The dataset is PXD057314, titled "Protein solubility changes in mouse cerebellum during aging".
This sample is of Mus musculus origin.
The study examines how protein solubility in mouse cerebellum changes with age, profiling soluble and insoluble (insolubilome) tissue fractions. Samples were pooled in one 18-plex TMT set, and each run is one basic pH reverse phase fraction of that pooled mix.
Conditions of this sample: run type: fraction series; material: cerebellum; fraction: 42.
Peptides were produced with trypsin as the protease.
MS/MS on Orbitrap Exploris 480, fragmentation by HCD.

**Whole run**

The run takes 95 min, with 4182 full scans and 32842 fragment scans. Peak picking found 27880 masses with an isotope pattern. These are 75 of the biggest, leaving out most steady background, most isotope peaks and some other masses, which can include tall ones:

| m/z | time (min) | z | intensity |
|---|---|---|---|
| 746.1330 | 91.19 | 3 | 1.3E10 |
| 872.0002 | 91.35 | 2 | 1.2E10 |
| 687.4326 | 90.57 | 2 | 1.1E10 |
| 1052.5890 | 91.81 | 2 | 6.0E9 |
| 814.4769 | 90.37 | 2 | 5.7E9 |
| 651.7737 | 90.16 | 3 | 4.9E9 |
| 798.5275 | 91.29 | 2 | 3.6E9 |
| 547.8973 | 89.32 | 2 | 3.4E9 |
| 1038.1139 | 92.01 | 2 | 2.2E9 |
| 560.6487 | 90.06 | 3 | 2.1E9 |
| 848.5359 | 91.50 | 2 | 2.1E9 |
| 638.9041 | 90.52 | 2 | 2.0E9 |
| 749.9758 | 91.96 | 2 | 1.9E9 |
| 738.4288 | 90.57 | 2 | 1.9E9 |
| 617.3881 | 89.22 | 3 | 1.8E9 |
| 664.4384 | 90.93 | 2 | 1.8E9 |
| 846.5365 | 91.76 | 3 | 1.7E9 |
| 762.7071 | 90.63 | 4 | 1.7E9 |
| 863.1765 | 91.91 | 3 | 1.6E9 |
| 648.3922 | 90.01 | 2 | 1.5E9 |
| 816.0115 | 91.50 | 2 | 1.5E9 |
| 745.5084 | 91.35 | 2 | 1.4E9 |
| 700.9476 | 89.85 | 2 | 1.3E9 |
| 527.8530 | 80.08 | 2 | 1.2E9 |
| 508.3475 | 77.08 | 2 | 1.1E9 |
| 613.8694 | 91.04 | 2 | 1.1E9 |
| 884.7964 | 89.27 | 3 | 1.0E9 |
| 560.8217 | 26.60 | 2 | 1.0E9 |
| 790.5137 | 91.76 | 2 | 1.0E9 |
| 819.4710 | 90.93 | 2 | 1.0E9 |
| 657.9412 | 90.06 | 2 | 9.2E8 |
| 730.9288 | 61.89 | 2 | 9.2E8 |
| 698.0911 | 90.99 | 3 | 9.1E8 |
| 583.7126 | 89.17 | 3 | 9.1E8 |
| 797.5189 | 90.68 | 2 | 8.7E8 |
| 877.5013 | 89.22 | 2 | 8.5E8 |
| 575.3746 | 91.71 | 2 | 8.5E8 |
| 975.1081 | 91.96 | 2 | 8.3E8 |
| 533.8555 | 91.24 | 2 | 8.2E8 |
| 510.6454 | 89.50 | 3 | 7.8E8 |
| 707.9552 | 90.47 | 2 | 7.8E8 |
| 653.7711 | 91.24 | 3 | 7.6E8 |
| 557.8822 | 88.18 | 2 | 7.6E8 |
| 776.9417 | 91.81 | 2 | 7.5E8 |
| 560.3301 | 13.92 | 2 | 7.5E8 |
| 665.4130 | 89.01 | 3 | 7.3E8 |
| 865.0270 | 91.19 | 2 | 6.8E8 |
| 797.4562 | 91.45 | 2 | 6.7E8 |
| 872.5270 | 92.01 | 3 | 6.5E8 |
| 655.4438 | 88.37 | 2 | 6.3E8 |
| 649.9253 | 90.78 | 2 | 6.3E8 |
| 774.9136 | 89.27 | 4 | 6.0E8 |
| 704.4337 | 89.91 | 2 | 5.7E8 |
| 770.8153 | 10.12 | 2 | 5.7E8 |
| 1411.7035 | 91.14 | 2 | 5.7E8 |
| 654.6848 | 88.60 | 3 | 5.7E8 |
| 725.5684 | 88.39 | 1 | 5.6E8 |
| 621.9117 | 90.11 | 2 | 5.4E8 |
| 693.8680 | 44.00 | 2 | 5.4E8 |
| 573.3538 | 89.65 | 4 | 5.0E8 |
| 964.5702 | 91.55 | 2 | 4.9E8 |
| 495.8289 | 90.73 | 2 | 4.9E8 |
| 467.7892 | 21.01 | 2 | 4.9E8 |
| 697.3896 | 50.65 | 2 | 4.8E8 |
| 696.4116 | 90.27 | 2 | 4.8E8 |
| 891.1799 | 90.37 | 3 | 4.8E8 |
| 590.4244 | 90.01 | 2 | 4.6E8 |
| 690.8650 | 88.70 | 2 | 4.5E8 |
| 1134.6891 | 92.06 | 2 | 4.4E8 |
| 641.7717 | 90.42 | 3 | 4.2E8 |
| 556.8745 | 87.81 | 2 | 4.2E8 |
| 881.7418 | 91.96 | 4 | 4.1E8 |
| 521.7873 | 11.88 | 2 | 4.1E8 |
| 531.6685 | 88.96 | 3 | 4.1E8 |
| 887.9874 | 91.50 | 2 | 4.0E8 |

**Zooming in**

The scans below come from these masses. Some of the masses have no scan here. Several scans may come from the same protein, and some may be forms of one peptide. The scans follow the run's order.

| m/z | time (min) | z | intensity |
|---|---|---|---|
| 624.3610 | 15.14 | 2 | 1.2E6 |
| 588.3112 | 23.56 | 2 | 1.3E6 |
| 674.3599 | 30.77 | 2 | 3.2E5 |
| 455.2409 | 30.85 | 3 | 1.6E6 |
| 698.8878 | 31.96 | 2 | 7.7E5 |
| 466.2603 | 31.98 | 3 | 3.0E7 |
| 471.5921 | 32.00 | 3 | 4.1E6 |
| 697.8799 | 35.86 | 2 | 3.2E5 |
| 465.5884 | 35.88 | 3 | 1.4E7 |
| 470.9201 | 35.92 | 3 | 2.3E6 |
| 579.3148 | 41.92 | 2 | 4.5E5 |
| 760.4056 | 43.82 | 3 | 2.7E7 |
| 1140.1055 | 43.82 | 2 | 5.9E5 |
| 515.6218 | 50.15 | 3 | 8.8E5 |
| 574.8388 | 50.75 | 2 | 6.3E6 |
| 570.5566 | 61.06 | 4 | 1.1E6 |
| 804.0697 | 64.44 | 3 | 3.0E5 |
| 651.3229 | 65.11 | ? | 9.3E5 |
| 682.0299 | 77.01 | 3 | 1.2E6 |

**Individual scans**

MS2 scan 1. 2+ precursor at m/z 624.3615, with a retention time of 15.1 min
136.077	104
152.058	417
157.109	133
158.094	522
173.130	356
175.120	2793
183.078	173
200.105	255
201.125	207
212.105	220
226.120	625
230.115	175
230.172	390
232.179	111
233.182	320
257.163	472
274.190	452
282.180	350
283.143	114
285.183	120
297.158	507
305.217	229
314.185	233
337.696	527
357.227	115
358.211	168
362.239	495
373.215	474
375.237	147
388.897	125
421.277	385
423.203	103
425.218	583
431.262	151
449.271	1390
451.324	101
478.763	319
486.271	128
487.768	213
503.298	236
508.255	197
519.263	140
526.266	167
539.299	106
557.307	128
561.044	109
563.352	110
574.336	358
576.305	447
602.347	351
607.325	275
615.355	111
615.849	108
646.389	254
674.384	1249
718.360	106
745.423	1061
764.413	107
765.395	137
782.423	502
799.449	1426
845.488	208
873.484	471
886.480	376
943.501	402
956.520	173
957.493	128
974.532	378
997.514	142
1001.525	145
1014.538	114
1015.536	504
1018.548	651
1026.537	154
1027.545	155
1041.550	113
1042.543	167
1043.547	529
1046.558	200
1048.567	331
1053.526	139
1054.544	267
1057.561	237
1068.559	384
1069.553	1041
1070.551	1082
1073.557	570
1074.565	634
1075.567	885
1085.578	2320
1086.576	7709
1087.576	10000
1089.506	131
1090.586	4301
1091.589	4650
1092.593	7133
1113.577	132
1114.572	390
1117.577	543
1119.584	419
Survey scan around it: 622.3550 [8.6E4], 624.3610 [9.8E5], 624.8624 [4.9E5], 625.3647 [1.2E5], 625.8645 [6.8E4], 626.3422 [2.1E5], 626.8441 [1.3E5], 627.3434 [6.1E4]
Proposed sequence: (+304.21)-GSPQAQTVR
Conf.: near certain, 99%
Also possible: none found
Peak annotations: 175.120 is y1; 799.449 is y7; 449.271 is b2; 674.384 is b4; 745.423 is b5; 158.094 is y1-NH3; 782.423 is y7-NH3; 362.239 is b1; 257.163 is y2-NH3; 873.484 is b6; 274.190 is y2; 421.277 is a2; 974.532 is b7; 886.480 is y8; 574.336 is y5; 646.389 is a4; 503.298 is y4; 305.217 is cleaved tag; 845.488 is a6; 956.520 is b7-H2O; 358.211 is y3-NH3; 431.262 is b2-H2O; 375.237 is y3; 157.109 is y1-H2O; 557.307 is y5-NH3; 486.271 is y4-NH3; 357.227 is y3-H2O; 615.355 is p-H2O^2; 615.849 is p-NH3^2

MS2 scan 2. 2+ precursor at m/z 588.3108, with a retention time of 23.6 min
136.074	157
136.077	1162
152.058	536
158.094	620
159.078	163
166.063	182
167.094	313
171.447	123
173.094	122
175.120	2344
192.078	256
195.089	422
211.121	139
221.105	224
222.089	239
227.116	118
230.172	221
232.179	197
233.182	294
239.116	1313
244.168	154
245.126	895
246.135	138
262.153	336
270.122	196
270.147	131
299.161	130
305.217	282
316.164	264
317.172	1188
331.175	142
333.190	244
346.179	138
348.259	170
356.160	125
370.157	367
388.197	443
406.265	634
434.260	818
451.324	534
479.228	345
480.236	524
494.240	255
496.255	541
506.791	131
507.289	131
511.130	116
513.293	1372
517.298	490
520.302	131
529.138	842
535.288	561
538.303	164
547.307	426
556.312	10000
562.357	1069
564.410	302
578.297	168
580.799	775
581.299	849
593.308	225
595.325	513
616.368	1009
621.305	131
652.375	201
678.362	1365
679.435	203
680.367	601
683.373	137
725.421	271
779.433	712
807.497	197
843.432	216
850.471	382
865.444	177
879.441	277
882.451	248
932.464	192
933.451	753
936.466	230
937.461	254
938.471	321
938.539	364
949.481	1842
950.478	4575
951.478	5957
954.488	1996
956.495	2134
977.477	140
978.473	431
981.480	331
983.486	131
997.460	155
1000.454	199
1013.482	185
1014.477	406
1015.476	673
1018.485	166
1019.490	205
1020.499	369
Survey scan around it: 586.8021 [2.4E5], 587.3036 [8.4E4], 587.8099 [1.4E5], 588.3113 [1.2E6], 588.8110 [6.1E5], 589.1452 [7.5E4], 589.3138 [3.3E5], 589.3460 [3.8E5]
Proposed sequence: (+304.21)-EM(+15.99)VYASR
Conf.: near certain, 99%
Also possible: none found
Peak annotations: 556.312 is p-CH4SO^2; 175.120 is y1; 678.362 is y6-CH4SO; 136.077 is imm(Y); 616.368 is b3-CH4SO; 245.126 is y2-NH3; 581.299 is b2; 434.260 is b1; 779.433 is b4-CH4SO; 406.265 is a1; 158.094 is y1-NH3; 680.367 is b3; 496.255 is y4; 595.325 is y5; 517.298 is b2-CH4SO; 850.471 is b5-CH4SO; 479.228 is y4-NH3; 262.153 is y2; 305.217 is cleaved tag; 316.164 is y3-NH3; 333.190 is y3; 843.432 is b4; 652.375 is a3; 578.297 is y5-NH3; 983.486 is b6-H2O

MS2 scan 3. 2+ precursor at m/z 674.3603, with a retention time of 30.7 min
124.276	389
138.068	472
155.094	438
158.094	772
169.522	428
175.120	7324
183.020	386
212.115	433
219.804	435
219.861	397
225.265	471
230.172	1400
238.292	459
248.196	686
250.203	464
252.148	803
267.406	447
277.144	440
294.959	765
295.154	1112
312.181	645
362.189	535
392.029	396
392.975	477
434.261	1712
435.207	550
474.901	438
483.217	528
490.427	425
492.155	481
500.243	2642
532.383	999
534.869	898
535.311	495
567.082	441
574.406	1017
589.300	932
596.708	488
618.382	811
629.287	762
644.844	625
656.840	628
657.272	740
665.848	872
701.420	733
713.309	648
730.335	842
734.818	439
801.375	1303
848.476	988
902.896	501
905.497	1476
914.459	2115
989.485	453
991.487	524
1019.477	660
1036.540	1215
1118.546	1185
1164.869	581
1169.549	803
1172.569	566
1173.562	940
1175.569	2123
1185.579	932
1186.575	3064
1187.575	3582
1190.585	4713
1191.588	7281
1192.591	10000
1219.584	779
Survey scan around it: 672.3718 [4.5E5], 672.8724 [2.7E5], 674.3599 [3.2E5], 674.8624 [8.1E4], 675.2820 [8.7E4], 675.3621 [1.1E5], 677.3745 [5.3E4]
Proposed sequence: (+304.21)-ELATEGMHR
Conf.: near certain, 99%
Also possible: none found
Peak annotations: 175.120 is y1; 500.243 is y4; 914.459 is y8; 434.261 is b1; 905.497 is b6; 801.375 is y7; 1036.540 is b7; 295.154 is y2-NH3; 848.476 is b5; 665.848 is p-NH3^2; 730.335 is y6; 618.382 is b3; 158.094 is y1-NH3; 629.287 is y5; 701.420 is b4-H2O; 713.309 is y6-NH3; 312.181 is y2; 483.217 is y4-NH3

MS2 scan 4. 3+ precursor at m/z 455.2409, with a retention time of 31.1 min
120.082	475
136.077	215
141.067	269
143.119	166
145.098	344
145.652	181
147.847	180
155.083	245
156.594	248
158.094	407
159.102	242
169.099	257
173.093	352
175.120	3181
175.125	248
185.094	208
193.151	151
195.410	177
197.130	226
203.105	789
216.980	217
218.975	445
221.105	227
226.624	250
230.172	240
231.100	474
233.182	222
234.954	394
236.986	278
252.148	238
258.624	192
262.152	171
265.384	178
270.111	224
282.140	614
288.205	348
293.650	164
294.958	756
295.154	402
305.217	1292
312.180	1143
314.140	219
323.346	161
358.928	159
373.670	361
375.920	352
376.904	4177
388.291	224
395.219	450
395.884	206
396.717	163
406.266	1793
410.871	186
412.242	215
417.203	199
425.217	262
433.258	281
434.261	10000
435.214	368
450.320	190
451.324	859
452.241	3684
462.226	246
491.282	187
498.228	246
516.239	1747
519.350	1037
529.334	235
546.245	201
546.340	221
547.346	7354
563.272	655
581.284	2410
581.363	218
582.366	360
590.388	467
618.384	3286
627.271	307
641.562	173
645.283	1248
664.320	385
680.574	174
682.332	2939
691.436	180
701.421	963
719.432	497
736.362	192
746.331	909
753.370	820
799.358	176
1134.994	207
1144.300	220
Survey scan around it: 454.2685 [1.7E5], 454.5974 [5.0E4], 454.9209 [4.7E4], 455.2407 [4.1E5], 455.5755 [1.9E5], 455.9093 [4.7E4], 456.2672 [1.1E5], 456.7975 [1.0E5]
Relative to scan 3, the neutral mass is about 15.99 Da heavier. The peaks in common include that scan's b1, b3, y1 and y2. Shifted by that mass: that scan's y4 to 516.239, y5 to 645.283, y6 to 746.331.
Proposed sequence: (+304.21)-ELATEGM(+15.99)HR
Conf.: near certain, 99%
Also possible: none found
Peak annotations: 434.261 is b1; 547.346 is b2; 452.241 is y4-CH4SO; 618.384 is b3; 175.120 is y1; 682.332 is y6-CH4SO; 581.284 is y5-CH4SO; 406.266 is a1; 516.239 is y4; 305.217 is cleaved tag; 645.283 is y5; 312.180 is y2; 519.350 is a2; 701.421 is b4-H2O; 746.331 is y6; 753.370 is y7-CH4SO; 203.105 is internal TE-CO; 719.432 is b4; 231.100 is internal TE; 590.388 is a3; 395.219 is y3-CH4SO; 158.094 is y1-NH3; 295.154 is y2-NH3; 373.670 is y6^2; 173.093 is internal AT; 145.098 is internal AT-CO; 627.271 is y5-H2O; 226.624 is y4-CH4SO^2; 156.594 is y2^2; 498.228 is y4-H2O; 155.083 is internal AT-H2O; 529.334 is b2-H2O; 314.140 is y5-H2O^2; 258.624 is y4^2; 691.436 is a4; 799.358 is y7-H2O

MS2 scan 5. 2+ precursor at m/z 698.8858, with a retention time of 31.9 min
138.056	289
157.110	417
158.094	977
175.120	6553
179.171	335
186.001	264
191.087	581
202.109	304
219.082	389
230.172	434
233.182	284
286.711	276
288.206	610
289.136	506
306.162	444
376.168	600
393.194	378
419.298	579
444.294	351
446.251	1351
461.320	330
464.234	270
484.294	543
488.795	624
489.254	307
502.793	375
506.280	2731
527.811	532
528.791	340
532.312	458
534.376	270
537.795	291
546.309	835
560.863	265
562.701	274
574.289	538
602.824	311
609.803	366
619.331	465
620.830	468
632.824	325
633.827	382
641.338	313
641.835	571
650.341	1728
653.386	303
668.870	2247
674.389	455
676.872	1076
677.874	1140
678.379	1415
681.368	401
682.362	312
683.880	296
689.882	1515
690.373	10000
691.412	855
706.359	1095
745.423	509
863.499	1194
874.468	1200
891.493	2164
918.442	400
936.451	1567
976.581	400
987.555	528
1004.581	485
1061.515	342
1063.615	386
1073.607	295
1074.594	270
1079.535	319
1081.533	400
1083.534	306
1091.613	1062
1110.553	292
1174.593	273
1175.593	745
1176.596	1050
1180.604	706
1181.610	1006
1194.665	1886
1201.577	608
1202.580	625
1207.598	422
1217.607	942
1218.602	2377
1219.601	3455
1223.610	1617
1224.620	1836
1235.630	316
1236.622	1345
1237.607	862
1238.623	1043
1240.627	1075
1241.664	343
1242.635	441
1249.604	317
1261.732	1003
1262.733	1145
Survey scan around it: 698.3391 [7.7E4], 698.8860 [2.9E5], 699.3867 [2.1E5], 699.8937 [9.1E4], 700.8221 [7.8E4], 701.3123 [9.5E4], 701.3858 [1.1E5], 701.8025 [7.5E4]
Proposed sequence: (+304.21)-RTEAELSMR
Conf.: near certain, 99%
Also possible: none found
Peak annotations: 690.373 is p-NH3^2; 175.120 is y1; 506.280 is y4; 891.493 is b5; 936.451 is y8; 689.882 is p-H2O^2; 446.251 is b5^2; 874.468 is b5-NH3; 863.499 is a5; 706.359 is y6; 1091.613 is b7; 158.094 is y1-NH3; 691.412 is b3; 546.309 is b7^2; 376.168 is y3-NH3; 191.087 is internal SM-CO; 987.555 is b6-NH3; 745.423 is b4-NH3; 289.136 is y2-NH3; 1004.581 is b6; 674.389 is b3-NH3; 306.162 is y2; 157.110 is y1-H2O; 918.442 is y8-H2O; 976.581 is a6; 219.082 is internal SM; 1063.615 is a7; 393.194 is y3; 502.793 is b6^2; 461.320 is b1; 602.824 is b8-H2O^2; 489.254 is y4-NH3; 1073.607 is b7-H2O; 537.795 is b7-NH3^2; 1074.594 is b7-NH3; 534.376 is a2

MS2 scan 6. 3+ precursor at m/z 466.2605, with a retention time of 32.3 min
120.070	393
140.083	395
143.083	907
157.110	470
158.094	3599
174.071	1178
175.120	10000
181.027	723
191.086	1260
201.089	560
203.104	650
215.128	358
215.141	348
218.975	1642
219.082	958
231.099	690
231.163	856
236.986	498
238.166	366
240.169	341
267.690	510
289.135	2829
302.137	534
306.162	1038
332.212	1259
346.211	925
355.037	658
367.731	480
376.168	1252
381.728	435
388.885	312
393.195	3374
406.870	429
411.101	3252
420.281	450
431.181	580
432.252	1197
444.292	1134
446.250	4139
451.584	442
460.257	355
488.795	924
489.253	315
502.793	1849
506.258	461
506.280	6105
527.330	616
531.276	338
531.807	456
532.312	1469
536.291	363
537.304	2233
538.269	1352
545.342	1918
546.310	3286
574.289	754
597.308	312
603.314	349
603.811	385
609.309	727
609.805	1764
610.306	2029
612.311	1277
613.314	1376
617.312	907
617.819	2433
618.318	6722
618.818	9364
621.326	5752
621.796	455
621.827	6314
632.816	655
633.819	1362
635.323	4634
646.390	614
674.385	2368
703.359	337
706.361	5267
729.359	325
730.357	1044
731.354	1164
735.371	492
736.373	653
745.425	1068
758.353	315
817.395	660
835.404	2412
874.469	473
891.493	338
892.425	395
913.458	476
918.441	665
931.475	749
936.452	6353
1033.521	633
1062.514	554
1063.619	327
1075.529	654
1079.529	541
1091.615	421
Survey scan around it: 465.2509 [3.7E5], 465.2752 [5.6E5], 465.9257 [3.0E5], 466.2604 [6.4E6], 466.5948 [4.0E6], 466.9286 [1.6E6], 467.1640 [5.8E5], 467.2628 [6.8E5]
Same neutral mass as scan 5, at another charge and at about the same time. Recurring here: scan 5's b7, b7^2, y1, y2, y3, y4, y6 and y8.
Proposed sequence: (+304.21)-RTEAELSMR
Conf.: near certain, 99%
Also possible: none found
Peak annotations: 175.120 is y1; 936.452 is y8; 506.280 is y4; 706.361 is y6; 635.323 is y5; 446.250 is b5^2; 158.094 is y1-NH3; 393.195 is y3; 546.310 is b7^2; 289.135 is y2-NH3; 835.404 is y7; 674.385 is b3-NH3; 537.304 is b7-H2O^2; 545.342 is b2-NH3; 502.793 is b6^2; 191.086 is internal SM-CO; 376.168 is y3-NH3; 745.425 is b4-NH3; 306.162 is y2; 219.082 is internal SM; 346.211 is b3^2; 617.312 is y5-H2O; 231.163 is b1^2; 231.099 is internal TE; 918.441 is y8-H2O; 817.395 is y7-H2O; 203.104 is internal TE-CO; 431.181 is internal TEAE; 201.089 is internal EA; 302.137 is internal TEA; 874.469 is b5-NH3; 157.110 is y1-H2O; 381.728 is b4^2; 1091.615 is b7; 603.811 is b8-NH3^2+i; 460.257 is p-H2O^3; 603.314 is b8-NH3^2; 891.493 is b5; 1063.619 is a7; 489.253 is y4-NH3

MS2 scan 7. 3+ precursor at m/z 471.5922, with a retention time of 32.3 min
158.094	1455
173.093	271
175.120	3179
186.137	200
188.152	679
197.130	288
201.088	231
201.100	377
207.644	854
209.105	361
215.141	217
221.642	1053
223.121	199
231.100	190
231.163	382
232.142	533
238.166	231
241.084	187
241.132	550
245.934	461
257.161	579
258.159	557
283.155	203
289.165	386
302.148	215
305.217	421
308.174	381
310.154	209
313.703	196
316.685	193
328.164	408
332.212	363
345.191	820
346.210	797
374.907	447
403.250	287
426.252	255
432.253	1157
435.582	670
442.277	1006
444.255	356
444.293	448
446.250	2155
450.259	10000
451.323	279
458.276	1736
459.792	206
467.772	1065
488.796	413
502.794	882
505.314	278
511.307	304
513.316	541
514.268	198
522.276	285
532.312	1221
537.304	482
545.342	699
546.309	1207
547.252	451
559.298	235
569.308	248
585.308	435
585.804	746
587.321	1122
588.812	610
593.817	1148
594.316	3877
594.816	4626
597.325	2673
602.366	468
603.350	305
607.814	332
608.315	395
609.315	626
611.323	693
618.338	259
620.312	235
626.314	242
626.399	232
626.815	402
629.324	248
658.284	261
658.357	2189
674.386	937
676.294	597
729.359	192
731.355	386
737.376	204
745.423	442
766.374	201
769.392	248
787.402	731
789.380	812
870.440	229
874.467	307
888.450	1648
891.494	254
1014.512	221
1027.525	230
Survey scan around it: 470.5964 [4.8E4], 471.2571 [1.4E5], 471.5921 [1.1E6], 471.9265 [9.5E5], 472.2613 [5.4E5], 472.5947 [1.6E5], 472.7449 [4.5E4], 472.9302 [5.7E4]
Compared with scan 6, this peptide measures about 16.00 Da heavier. The peaks in common include that scan's b1^2, b3^2, b5, b5^2, b6^2, b7^2 and y1. Moved by the same mass: scan 6's y4 to 522.276.
Proposed sequence: (+304.21)-RTEAELSM(+15.99)R
Conf.: near certain, 99%
Also possible: none found
Peak annotations: 450.259 is p-CH4SO^3; 175.120 is y1; 658.357 is y6-CH4SO; 446.250 is b5^2; 458.276 is y4-CH4SO; 888.450 is y8-CH4SO; 158.094 is y1-NH3; 546.309 is b7^2; 587.321 is y5-CH4SO; 674.386 is b3-NH3; 502.794 is b6^2; 345.191 is y3-CH4SO; 346.210 is b3^2; 787.402 is y7-CH4SO; 545.342 is b2-NH3; 258.159 is y2-CH4SO; 537.304 is b7-H2O^2; 745.423 is b4-NH3; 305.217 is cleaved tag; 231.163 is b1^2; 874.467 is b5-NH3; 522.276 is y4; 891.494 is b5
Another precursor seems to contribute: (+304.21)-HALLEEENR/3 at m/z 472.26, with 289.165 is y2; 513.316 is b2; 547.252 is y4; 626.399 is b3; 676.294 is y5; 789.380 is y6

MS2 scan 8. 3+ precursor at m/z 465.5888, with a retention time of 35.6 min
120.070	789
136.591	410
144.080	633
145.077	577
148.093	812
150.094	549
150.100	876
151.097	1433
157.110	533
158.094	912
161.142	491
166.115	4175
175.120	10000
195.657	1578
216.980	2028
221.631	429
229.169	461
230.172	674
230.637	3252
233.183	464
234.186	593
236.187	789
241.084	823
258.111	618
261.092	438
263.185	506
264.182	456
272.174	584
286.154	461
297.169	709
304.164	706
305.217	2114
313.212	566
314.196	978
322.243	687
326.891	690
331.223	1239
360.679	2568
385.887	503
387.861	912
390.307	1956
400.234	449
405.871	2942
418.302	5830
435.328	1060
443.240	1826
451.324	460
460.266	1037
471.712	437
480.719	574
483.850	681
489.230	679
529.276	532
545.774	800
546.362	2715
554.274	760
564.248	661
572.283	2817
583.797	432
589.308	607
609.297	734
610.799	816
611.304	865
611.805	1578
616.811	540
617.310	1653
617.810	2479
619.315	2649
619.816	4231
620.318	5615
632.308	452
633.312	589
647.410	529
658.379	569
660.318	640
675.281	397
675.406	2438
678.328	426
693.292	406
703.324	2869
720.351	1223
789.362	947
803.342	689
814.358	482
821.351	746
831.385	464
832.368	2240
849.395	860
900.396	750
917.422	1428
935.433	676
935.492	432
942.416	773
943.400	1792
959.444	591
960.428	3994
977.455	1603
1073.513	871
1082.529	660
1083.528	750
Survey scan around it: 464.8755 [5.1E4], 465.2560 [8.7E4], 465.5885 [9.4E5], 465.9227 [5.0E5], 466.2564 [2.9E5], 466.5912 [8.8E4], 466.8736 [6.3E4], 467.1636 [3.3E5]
Proposed sequence: (+304.21)-IQEMEERR
Conf.: near certain, 99%
Also possible: none found
Peak annotations: 175.120 is y1; 418.302 is b1; 166.115 is y2^2; 960.428 is y7-NH3; 230.637 is y3^2; 703.324 is y5-NH3; 572.283 is y4-NH3; 546.362 is b2; 360.679 is y5^2; 675.406 is b3; 832.368 is y6-NH3; 305.217 is cleaved tag; 390.307 is a1; 443.240 is y3-NH3; 977.455 is y7; 331.223 is y2; 720.351 is y5; 460.266 is y3; 314.196 is y2-NH3; 158.094 is y1-NH3; 849.395 is y6; 489.230 is y7^2; 258.111 is internal QE; 589.308 is y4; 959.444 is y7-H2O; 480.719 is y7-NH3^2; 658.379 is b3-NH3; 313.212 is y2-H2O; 157.110 is y1-H2O; 647.410 is a3; 831.385 is y6-H2O; 286.154 is y4-H2O^2; 261.092 is internal EM; 935.492 is b5; 221.631 is y3-H2O^2

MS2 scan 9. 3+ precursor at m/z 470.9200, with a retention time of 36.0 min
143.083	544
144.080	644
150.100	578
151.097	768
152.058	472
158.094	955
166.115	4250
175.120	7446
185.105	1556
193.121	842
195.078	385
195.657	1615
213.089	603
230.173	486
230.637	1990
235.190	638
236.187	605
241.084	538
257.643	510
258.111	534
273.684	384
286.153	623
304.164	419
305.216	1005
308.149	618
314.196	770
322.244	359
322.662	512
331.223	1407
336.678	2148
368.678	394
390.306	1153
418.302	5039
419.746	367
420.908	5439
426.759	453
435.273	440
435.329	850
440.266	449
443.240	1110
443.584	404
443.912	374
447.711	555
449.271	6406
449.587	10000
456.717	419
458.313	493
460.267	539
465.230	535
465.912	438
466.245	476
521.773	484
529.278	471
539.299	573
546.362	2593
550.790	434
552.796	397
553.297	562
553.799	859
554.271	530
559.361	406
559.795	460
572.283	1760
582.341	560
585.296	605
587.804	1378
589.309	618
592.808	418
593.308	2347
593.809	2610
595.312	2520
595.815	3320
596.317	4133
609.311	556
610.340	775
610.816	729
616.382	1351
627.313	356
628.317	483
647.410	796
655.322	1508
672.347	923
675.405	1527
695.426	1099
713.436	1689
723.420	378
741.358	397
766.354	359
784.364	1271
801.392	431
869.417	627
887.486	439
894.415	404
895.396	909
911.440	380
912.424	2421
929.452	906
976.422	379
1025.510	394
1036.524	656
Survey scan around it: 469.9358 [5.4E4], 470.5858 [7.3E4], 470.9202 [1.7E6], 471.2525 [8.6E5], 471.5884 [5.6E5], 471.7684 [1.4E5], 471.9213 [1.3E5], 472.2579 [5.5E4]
Relative to scan 8, the neutral mass is about 15.99 Da heavier. Recurring here: that scan's b2, b3, y1, y2, y2^2, y3, y3^2 and y4. Moved by the same mass, divided by the ion's charge: scan 8's y5^2 to 368.678.
Proposed sequence: (+304.21)-IQEM(+15.99)EERR
Conf.: near certain, 99%
Also possible: none found
Peak annotations: 449.587 is p-CH4SO^3; 175.120 is y1; 418.302 is b1; 166.115 is y2^2; 546.362 is b2; 336.678 is y5-CH4SO^2; 230.637 is y3^2; 572.283 is y4-NH3; 675.405 is b3; 331.223 is y2; 390.306 is a1; 443.240 is y3-NH3; 305.216 is cleaved tag; 158.094 is y1-NH3; 672.347 is y5-CH4SO; 929.452 is y7-CH4SO; 647.410 is a3; 314.196 is y2-NH3; 286.153 is y4-H2O^2; 589.309 is y4; 460.267 is y3; 887.486 is b5-CH4SO; 801.392 is y6-CH4SO; 368.678 is y5^2; 976.422 is y7-NH3

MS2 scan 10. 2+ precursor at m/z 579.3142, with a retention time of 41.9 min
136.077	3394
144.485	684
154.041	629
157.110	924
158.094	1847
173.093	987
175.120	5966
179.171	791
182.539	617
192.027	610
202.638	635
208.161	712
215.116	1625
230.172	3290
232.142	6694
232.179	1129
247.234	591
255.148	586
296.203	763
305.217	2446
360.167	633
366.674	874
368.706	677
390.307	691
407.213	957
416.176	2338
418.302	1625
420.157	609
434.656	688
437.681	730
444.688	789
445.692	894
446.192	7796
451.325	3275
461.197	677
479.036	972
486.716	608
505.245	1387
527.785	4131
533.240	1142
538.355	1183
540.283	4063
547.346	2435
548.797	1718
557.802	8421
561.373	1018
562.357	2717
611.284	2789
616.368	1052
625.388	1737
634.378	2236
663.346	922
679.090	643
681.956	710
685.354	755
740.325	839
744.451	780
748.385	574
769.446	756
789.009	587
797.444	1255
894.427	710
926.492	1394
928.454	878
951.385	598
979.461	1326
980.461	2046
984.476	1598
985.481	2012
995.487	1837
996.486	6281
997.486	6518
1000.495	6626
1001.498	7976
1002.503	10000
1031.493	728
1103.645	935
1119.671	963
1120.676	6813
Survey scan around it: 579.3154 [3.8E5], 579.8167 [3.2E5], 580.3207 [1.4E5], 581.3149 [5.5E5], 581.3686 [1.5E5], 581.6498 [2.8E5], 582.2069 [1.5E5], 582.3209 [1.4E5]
Proposed sequence: (+304.21)-IESYEGR
Conf.: near certain, 99%
Also possible: none found
Peak annotations: 232.142 is y2; 175.120 is y1; 136.077 is imm(Y); 611.284 is y5; 305.217 is cleaved tag; 547.346 is b2; 634.378 is b3; 158.094 is y1-NH3; 215.116 is y2-NH3; 418.302 is b1; 926.492 is b5; 797.444 is b4; 616.368 is b3-H2O; 157.110 is y1-H2O; 740.325 is y6; 769.446 is a4; 390.307 is a1

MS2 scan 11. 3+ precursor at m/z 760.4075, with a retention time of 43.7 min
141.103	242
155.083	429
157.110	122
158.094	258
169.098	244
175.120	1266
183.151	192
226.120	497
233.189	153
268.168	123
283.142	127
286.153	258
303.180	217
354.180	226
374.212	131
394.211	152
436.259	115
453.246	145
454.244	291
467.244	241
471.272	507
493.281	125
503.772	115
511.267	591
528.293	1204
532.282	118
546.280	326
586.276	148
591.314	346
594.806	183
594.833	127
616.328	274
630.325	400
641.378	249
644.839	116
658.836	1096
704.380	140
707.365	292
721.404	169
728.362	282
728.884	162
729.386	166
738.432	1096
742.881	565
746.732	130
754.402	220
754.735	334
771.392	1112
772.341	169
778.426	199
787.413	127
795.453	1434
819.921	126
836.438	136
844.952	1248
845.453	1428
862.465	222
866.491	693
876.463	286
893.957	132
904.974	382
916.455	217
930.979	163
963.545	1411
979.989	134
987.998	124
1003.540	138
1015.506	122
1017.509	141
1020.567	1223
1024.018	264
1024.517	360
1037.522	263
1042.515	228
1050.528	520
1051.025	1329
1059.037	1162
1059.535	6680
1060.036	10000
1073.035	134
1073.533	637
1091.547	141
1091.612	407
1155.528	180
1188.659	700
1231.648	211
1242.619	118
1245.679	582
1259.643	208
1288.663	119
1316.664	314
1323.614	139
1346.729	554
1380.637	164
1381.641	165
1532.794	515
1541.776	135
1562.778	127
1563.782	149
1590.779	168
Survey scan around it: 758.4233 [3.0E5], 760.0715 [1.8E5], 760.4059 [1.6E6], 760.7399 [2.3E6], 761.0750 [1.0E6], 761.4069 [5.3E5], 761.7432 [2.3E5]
Proposed sequence: (+304.21)-NGDRGETGPAGPAGPIGPAGAR
Conf.: near certain, 99%
Also possible: none found
Peak annotations: 795.453 is y9; 845.453 is y19^2+i; 963.545 is y11; 175.120 is y1; 844.952 is y19^2; 1020.567 is y12; 528.293 is y6; 771.392 is b14^2; 658.836 is b11^2; 738.432 is y8; 1188.659 is y14; 866.491 is y10; 1073.533 is b8-H2O; 511.267 is y6-NH3; 1245.679 is y15; 742.881 is b13^2; 1346.729 is y16; 1532.794 is y18; 471.272 is y5; 226.120 is internal GPA; 155.083 is internal GP; 1091.612 is y13; 630.325 is b10^2; 904.974 is b17^2; 591.314 is b3; 754.735 is p-NH3^3; 546.280 is b8^2; 1316.664 is b11; 707.365 is b12^2; 454.244 is y5-NH3; 876.463 is b16^2; 158.094 is y1-NH3; 286.153 is y3-NH3; 641.378 is y7; 169.098 is internal PA; 141.103 is internal PA-CO; 467.244 is b6^2; 754.402 is p-H2O^3; 916.455 is b6-NH3; 303.180 is y3; 1231.648 is a10; 1259.643 is b10; 778.426 is y9-NH3; 594.806 is b9^2; 721.404 is y8-NH3; 729.386 is y17-H2O^2; 930.979 is y21^2; 394.211 is b5-NH3^2; 1091.547 is b8; 1003.540 is y12-NH3; 836.438 is y19-NH3^2; 1541.776 is b14; 893.957 is y20-NH3^2; 594.833 is y14^2; 283.142 is internal GPAG; 787.413 is b5-NH3; 819.921 is b15^2; 493.281 is internal PAGPIG; 268.168 is internal GPI; 157.110 is y1-H2O; 1288.663 is a11; 1242.619 is b10-NH3; 436.259 is internal PAGPI

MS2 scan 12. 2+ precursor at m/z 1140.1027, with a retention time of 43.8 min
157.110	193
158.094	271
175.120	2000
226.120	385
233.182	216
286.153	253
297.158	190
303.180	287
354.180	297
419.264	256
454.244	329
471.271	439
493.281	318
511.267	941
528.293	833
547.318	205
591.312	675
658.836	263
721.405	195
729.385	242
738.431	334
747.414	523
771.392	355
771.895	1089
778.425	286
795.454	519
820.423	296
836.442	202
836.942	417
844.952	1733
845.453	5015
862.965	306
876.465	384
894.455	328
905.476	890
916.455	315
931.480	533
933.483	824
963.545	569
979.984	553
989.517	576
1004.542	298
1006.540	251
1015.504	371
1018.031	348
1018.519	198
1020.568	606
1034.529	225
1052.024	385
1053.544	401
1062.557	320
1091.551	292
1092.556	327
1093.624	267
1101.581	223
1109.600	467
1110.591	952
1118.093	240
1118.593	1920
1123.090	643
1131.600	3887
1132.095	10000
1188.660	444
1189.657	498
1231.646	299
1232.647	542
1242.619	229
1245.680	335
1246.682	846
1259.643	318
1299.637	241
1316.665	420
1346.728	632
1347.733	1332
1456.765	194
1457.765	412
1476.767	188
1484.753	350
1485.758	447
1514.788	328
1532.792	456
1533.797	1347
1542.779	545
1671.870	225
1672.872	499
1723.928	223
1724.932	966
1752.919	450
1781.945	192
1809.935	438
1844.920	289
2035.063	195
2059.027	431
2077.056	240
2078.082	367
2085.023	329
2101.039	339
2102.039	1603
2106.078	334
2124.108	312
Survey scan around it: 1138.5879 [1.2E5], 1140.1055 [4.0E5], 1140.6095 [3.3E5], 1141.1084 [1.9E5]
Same neutral mass as scan 11, at another charge and at about the same time. The peaks in common include scan 11's y9, y11, y12, y14, y15, y16, y18 and y19^2.
Proposed sequence: (+304.21)-NGDRGETGPAGPAGPIGPAGAR
Conf.: near certain, 99%
Also possible: none found
Peak annotations: 1132.095 is p-NH3^2+i; 1131.600 is p-NH3^2; 175.120 is y1; 844.952 is y19^2; 511.267 is y6-NH3; 528.293 is y6; 933.483 is b6; 591.312 is b3; 1346.728 is y16; 1020.568 is y12; 963.545 is y11; 747.414 is b4; 795.454 is y9; 1189.657 is y14+i; 1532.792 is y18; 1485.758 is b13+i; 1188.660 is y14; 471.271 is y5; 1316.665 is b11; 1457.765 is y17-H2O; 226.120 is internal GPA; 876.465 is b16^2; 771.392 is b14^2; 1484.753 is b13; 1245.680 is y15; 738.431 is y8; 454.244 is y5-NH3; 1514.788 is y18-H2O; 1092.556 is b8+i; 493.281 is internal PAGPIG; 1259.643 is b10; 916.455 is b6-NH3; 1231.646 is a10; 1091.551 is b8; 303.180 is y3; 778.425 is y9-NH3; 158.094 is y1-NH3; 658.836 is b11^2; 419.264 is b1; 286.153 is y3-NH3; 1006.540 is a7; 729.385 is y17-H2O^2; 1299.637 is b11-NH3; 1242.619 is b10-NH3; 1034.529 is b7; 1671.870 is y19-NH3; 836.442 is y19-NH3^2; 721.405 is y8-NH3; 1456.765 is a13; 157.110 is y1-H2O; 297.158 is internal AGPA

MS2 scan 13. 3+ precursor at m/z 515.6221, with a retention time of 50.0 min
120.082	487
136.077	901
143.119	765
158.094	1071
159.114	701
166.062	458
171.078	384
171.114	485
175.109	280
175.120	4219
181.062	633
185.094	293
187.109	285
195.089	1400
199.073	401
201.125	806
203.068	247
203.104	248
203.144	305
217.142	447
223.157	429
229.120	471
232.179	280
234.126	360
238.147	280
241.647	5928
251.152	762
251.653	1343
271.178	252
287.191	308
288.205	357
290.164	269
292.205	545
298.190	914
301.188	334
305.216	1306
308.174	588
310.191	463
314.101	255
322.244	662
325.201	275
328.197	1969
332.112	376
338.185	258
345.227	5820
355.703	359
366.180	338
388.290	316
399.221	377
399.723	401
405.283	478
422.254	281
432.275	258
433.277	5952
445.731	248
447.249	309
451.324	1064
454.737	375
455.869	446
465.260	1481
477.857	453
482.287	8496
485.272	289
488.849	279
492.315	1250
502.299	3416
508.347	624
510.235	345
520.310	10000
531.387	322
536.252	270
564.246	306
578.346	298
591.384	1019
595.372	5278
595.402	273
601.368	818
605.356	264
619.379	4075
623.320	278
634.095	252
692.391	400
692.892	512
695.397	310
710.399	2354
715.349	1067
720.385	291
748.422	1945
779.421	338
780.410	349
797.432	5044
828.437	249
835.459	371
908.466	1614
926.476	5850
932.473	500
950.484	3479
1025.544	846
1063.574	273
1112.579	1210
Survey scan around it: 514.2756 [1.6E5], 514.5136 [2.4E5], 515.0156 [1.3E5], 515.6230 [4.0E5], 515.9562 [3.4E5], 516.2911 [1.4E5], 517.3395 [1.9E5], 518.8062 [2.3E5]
Proposed sequence: (+304.21)-QSVESDIHGLR
Conf.: near certain, 99%
Also possible: none found
Peak annotations: 520.310 is b2; 482.287 is y4; 433.277 is b1; 241.647 is y4^2; 926.476 is y8; 345.227 is y3; 595.372 is y5; 797.432 is y7; 175.120 is y1; 619.379 is b3; 950.484 is b6; 502.299 is b2-H2O; 710.399 is y6; 328.197 is y3-NH3; 748.422 is b4; 908.466 is y8-H2O; 465.260 is y4-NH3; 195.089 is internal HG; 305.216 is cleaved tag; 492.315 is a2; 1112.579 is y10; 158.094 is y1-NH3; 591.384 is a3; 298.190 is y5^2; 1025.544 is y9; 601.368 is b3-H2O; 201.125 is internal VE-CO; 143.119 is internal GL-CO; 251.152 is internal IH; 159.114 is internal SV-CO; 308.174 is internal IHG; 932.473 is b6-H2O; 171.114 is internal GL; 405.283 is a1; 229.120 is internal VE; 223.157 is internal IH-CO; 692.391 is y6-H2O; 399.221 is y7^2; 332.112 is internal ESD; 454.737 is y8-H2O^2; 835.459 is b5; 355.703 is y6^2; 288.205 is y2; 780.410 is y7-NH3; 366.180 is internal DIH; 779.421 is y7-H2O; 578.346 is y5-NH3; 187.109 is internal SV; 1063.574 is b7; 314.101 is internal ESD-H2O; 271.178 is y2-NH3; 203.068 is internal SD

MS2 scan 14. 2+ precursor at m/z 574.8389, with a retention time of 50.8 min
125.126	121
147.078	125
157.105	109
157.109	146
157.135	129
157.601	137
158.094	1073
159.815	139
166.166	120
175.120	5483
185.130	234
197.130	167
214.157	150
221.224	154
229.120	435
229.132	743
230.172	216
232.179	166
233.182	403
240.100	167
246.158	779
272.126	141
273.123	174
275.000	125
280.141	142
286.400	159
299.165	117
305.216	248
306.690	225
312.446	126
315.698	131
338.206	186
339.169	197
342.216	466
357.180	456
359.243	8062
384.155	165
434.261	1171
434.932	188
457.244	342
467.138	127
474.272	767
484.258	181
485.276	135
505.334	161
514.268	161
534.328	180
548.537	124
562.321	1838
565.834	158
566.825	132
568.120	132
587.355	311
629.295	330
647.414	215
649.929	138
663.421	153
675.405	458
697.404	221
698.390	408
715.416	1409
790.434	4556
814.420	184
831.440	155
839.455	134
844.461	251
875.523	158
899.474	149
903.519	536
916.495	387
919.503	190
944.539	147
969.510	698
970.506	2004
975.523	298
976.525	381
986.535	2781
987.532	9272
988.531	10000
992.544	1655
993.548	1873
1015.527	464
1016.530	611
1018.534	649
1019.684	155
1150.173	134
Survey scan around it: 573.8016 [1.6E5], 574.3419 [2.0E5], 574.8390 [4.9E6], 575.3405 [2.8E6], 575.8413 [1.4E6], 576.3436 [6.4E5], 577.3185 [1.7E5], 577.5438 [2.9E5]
Proposed sequence: (+304.21)-EQIDLAR
Conf.: near certain, 99%
Also possible: none found
Peak annotations: 359.243 is y3; 175.120 is y1; 790.434 is b4; 562.321 is b2; 715.416 is y6; 434.261 is b1; 158.094 is y1-NH3; 246.158 is y2; 474.272 is y4; 229.132 is y2-NH3; 903.519 is b5; 342.216 is y3-NH3; 675.405 is b3; 357.180 is internal QID; 229.120 is internal ID; 698.390 is y6-NH3; 457.244 is y4-NH3; 587.355 is y5; 305.216 is cleaved tag; 185.130 is internal LA; 697.404 is y6-H2O; 647.414 is a3; 534.328 is a2; 565.834 is p-H2O^2; 875.523 is a5; 157.109 is y1-H2O; 157.135 is internal LA-CO

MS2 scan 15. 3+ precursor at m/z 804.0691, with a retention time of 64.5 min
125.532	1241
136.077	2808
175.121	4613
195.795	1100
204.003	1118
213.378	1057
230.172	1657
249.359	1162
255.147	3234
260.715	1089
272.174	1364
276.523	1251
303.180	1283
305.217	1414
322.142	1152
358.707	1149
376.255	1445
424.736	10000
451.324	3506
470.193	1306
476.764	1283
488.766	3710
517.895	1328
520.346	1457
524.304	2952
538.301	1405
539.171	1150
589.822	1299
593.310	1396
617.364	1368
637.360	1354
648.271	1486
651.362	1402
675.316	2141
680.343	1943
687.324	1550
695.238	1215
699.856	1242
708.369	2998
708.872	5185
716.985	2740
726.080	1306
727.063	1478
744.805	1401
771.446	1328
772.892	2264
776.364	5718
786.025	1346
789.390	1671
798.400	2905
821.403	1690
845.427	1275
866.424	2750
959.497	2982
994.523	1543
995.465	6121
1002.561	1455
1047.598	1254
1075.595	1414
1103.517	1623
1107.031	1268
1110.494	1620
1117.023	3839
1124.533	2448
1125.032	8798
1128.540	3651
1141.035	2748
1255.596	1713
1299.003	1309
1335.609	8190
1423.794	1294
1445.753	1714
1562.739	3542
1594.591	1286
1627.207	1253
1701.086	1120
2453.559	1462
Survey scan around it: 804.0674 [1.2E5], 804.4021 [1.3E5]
Proposed sequence: (+304.21)-NGRTDQVPQDEWSGYTPR
Conf.: near certain, 99%
Also possible: none found
Peak annotations: 424.736 is b5^2; 1335.609 is y11; 995.465 is y8; 175.121 is y1; 488.766 is b6^2; 1562.739 is y13; 255.147 is y2-NH3; 708.369 is b10^2; 959.497 is b6-NH3; 798.400 is p-NH3^3; 136.077 is imm(Y); 866.424 is y7; 772.892 is b11^2; 680.343 is y6; 1110.494 is y9; 305.217 is cleaved tag; 1075.595 is b7; 538.301 is b7^2; 593.310 is y5; 272.174 is y2; 470.193 is internal PQDE; 1047.598 is a7; 699.856 is b10-NH3^2; 322.142 is internal GYT; 358.707 is b4-NH3^2

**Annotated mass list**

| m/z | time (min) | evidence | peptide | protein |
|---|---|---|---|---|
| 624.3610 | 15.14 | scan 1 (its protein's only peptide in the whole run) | (+304.21)-GSPQAQTVR | Kcnq2 (or a close relative) (rests on one peptide) |
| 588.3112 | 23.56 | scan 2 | (+304.21)-EM(+15.99)VYASR | Srcin1 |
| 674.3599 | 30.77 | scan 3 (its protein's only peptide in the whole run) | (+304.21)-ELATEGMHR | Lars1 (rests on one peptide) |
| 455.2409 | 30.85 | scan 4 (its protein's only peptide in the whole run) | (+304.21)-ELATEGM(+15.99)HR | Lars1 (rests on one peptide) |
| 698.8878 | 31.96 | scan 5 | (+304.21)-RTEAELSMR | a variant or close relative of Srcin1 |
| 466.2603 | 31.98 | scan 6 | (+304.21)-RTEAELSMR | a variant or close relative of Srcin1 |
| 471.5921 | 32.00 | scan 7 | (+304.21)-RTEAELSM(+15.99)R | a variant or close relative of Srcin1 |
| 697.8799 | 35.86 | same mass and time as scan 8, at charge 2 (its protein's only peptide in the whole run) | (+304.21)-IQEMEERR | Fnbp1 (rests on one peptide) |
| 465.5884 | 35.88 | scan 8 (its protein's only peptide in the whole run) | (+304.21)-IQEMEERR | Fnbp1 (rests on one peptide) |
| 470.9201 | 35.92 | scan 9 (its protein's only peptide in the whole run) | (+304.21)-IQEM(+15.99)EERR | Fnbp1 (rests on one peptide) |
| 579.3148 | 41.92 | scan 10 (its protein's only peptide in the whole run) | (+304.21)-IESYEGR | Stard3nl (rests on one peptide) |
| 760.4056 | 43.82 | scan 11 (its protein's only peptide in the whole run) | (+304.21)-NGDRGETGPAGPAGPIGPAGAR | Col1a1 (rests on one peptide) |
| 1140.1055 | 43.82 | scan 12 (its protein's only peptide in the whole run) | (+304.21)-NGDRGETGPAGPAGPIGPAGAR | Col1a1 (rests on one peptide) |
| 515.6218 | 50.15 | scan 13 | (+304.21)-QSVESDIHGLR | Krt18 (or a close relative) |
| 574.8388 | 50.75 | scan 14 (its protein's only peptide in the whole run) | (+304.21)-EQIDLAR | Ccdc9b (rests on one peptide) |
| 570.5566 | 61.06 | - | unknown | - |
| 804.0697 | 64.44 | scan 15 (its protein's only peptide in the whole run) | (+304.21)-NGRTDQVPQDEWSGYTPR | a variant or close relative of Dlgap1 (rests on one peptide) |
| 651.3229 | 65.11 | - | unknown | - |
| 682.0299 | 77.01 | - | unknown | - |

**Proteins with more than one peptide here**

- Scans 2, 5, 6 and 7: 2 peptides of SRC kinase signaling inhibitor 1 (Srcin1, Q9QWI6) or of its close relatives.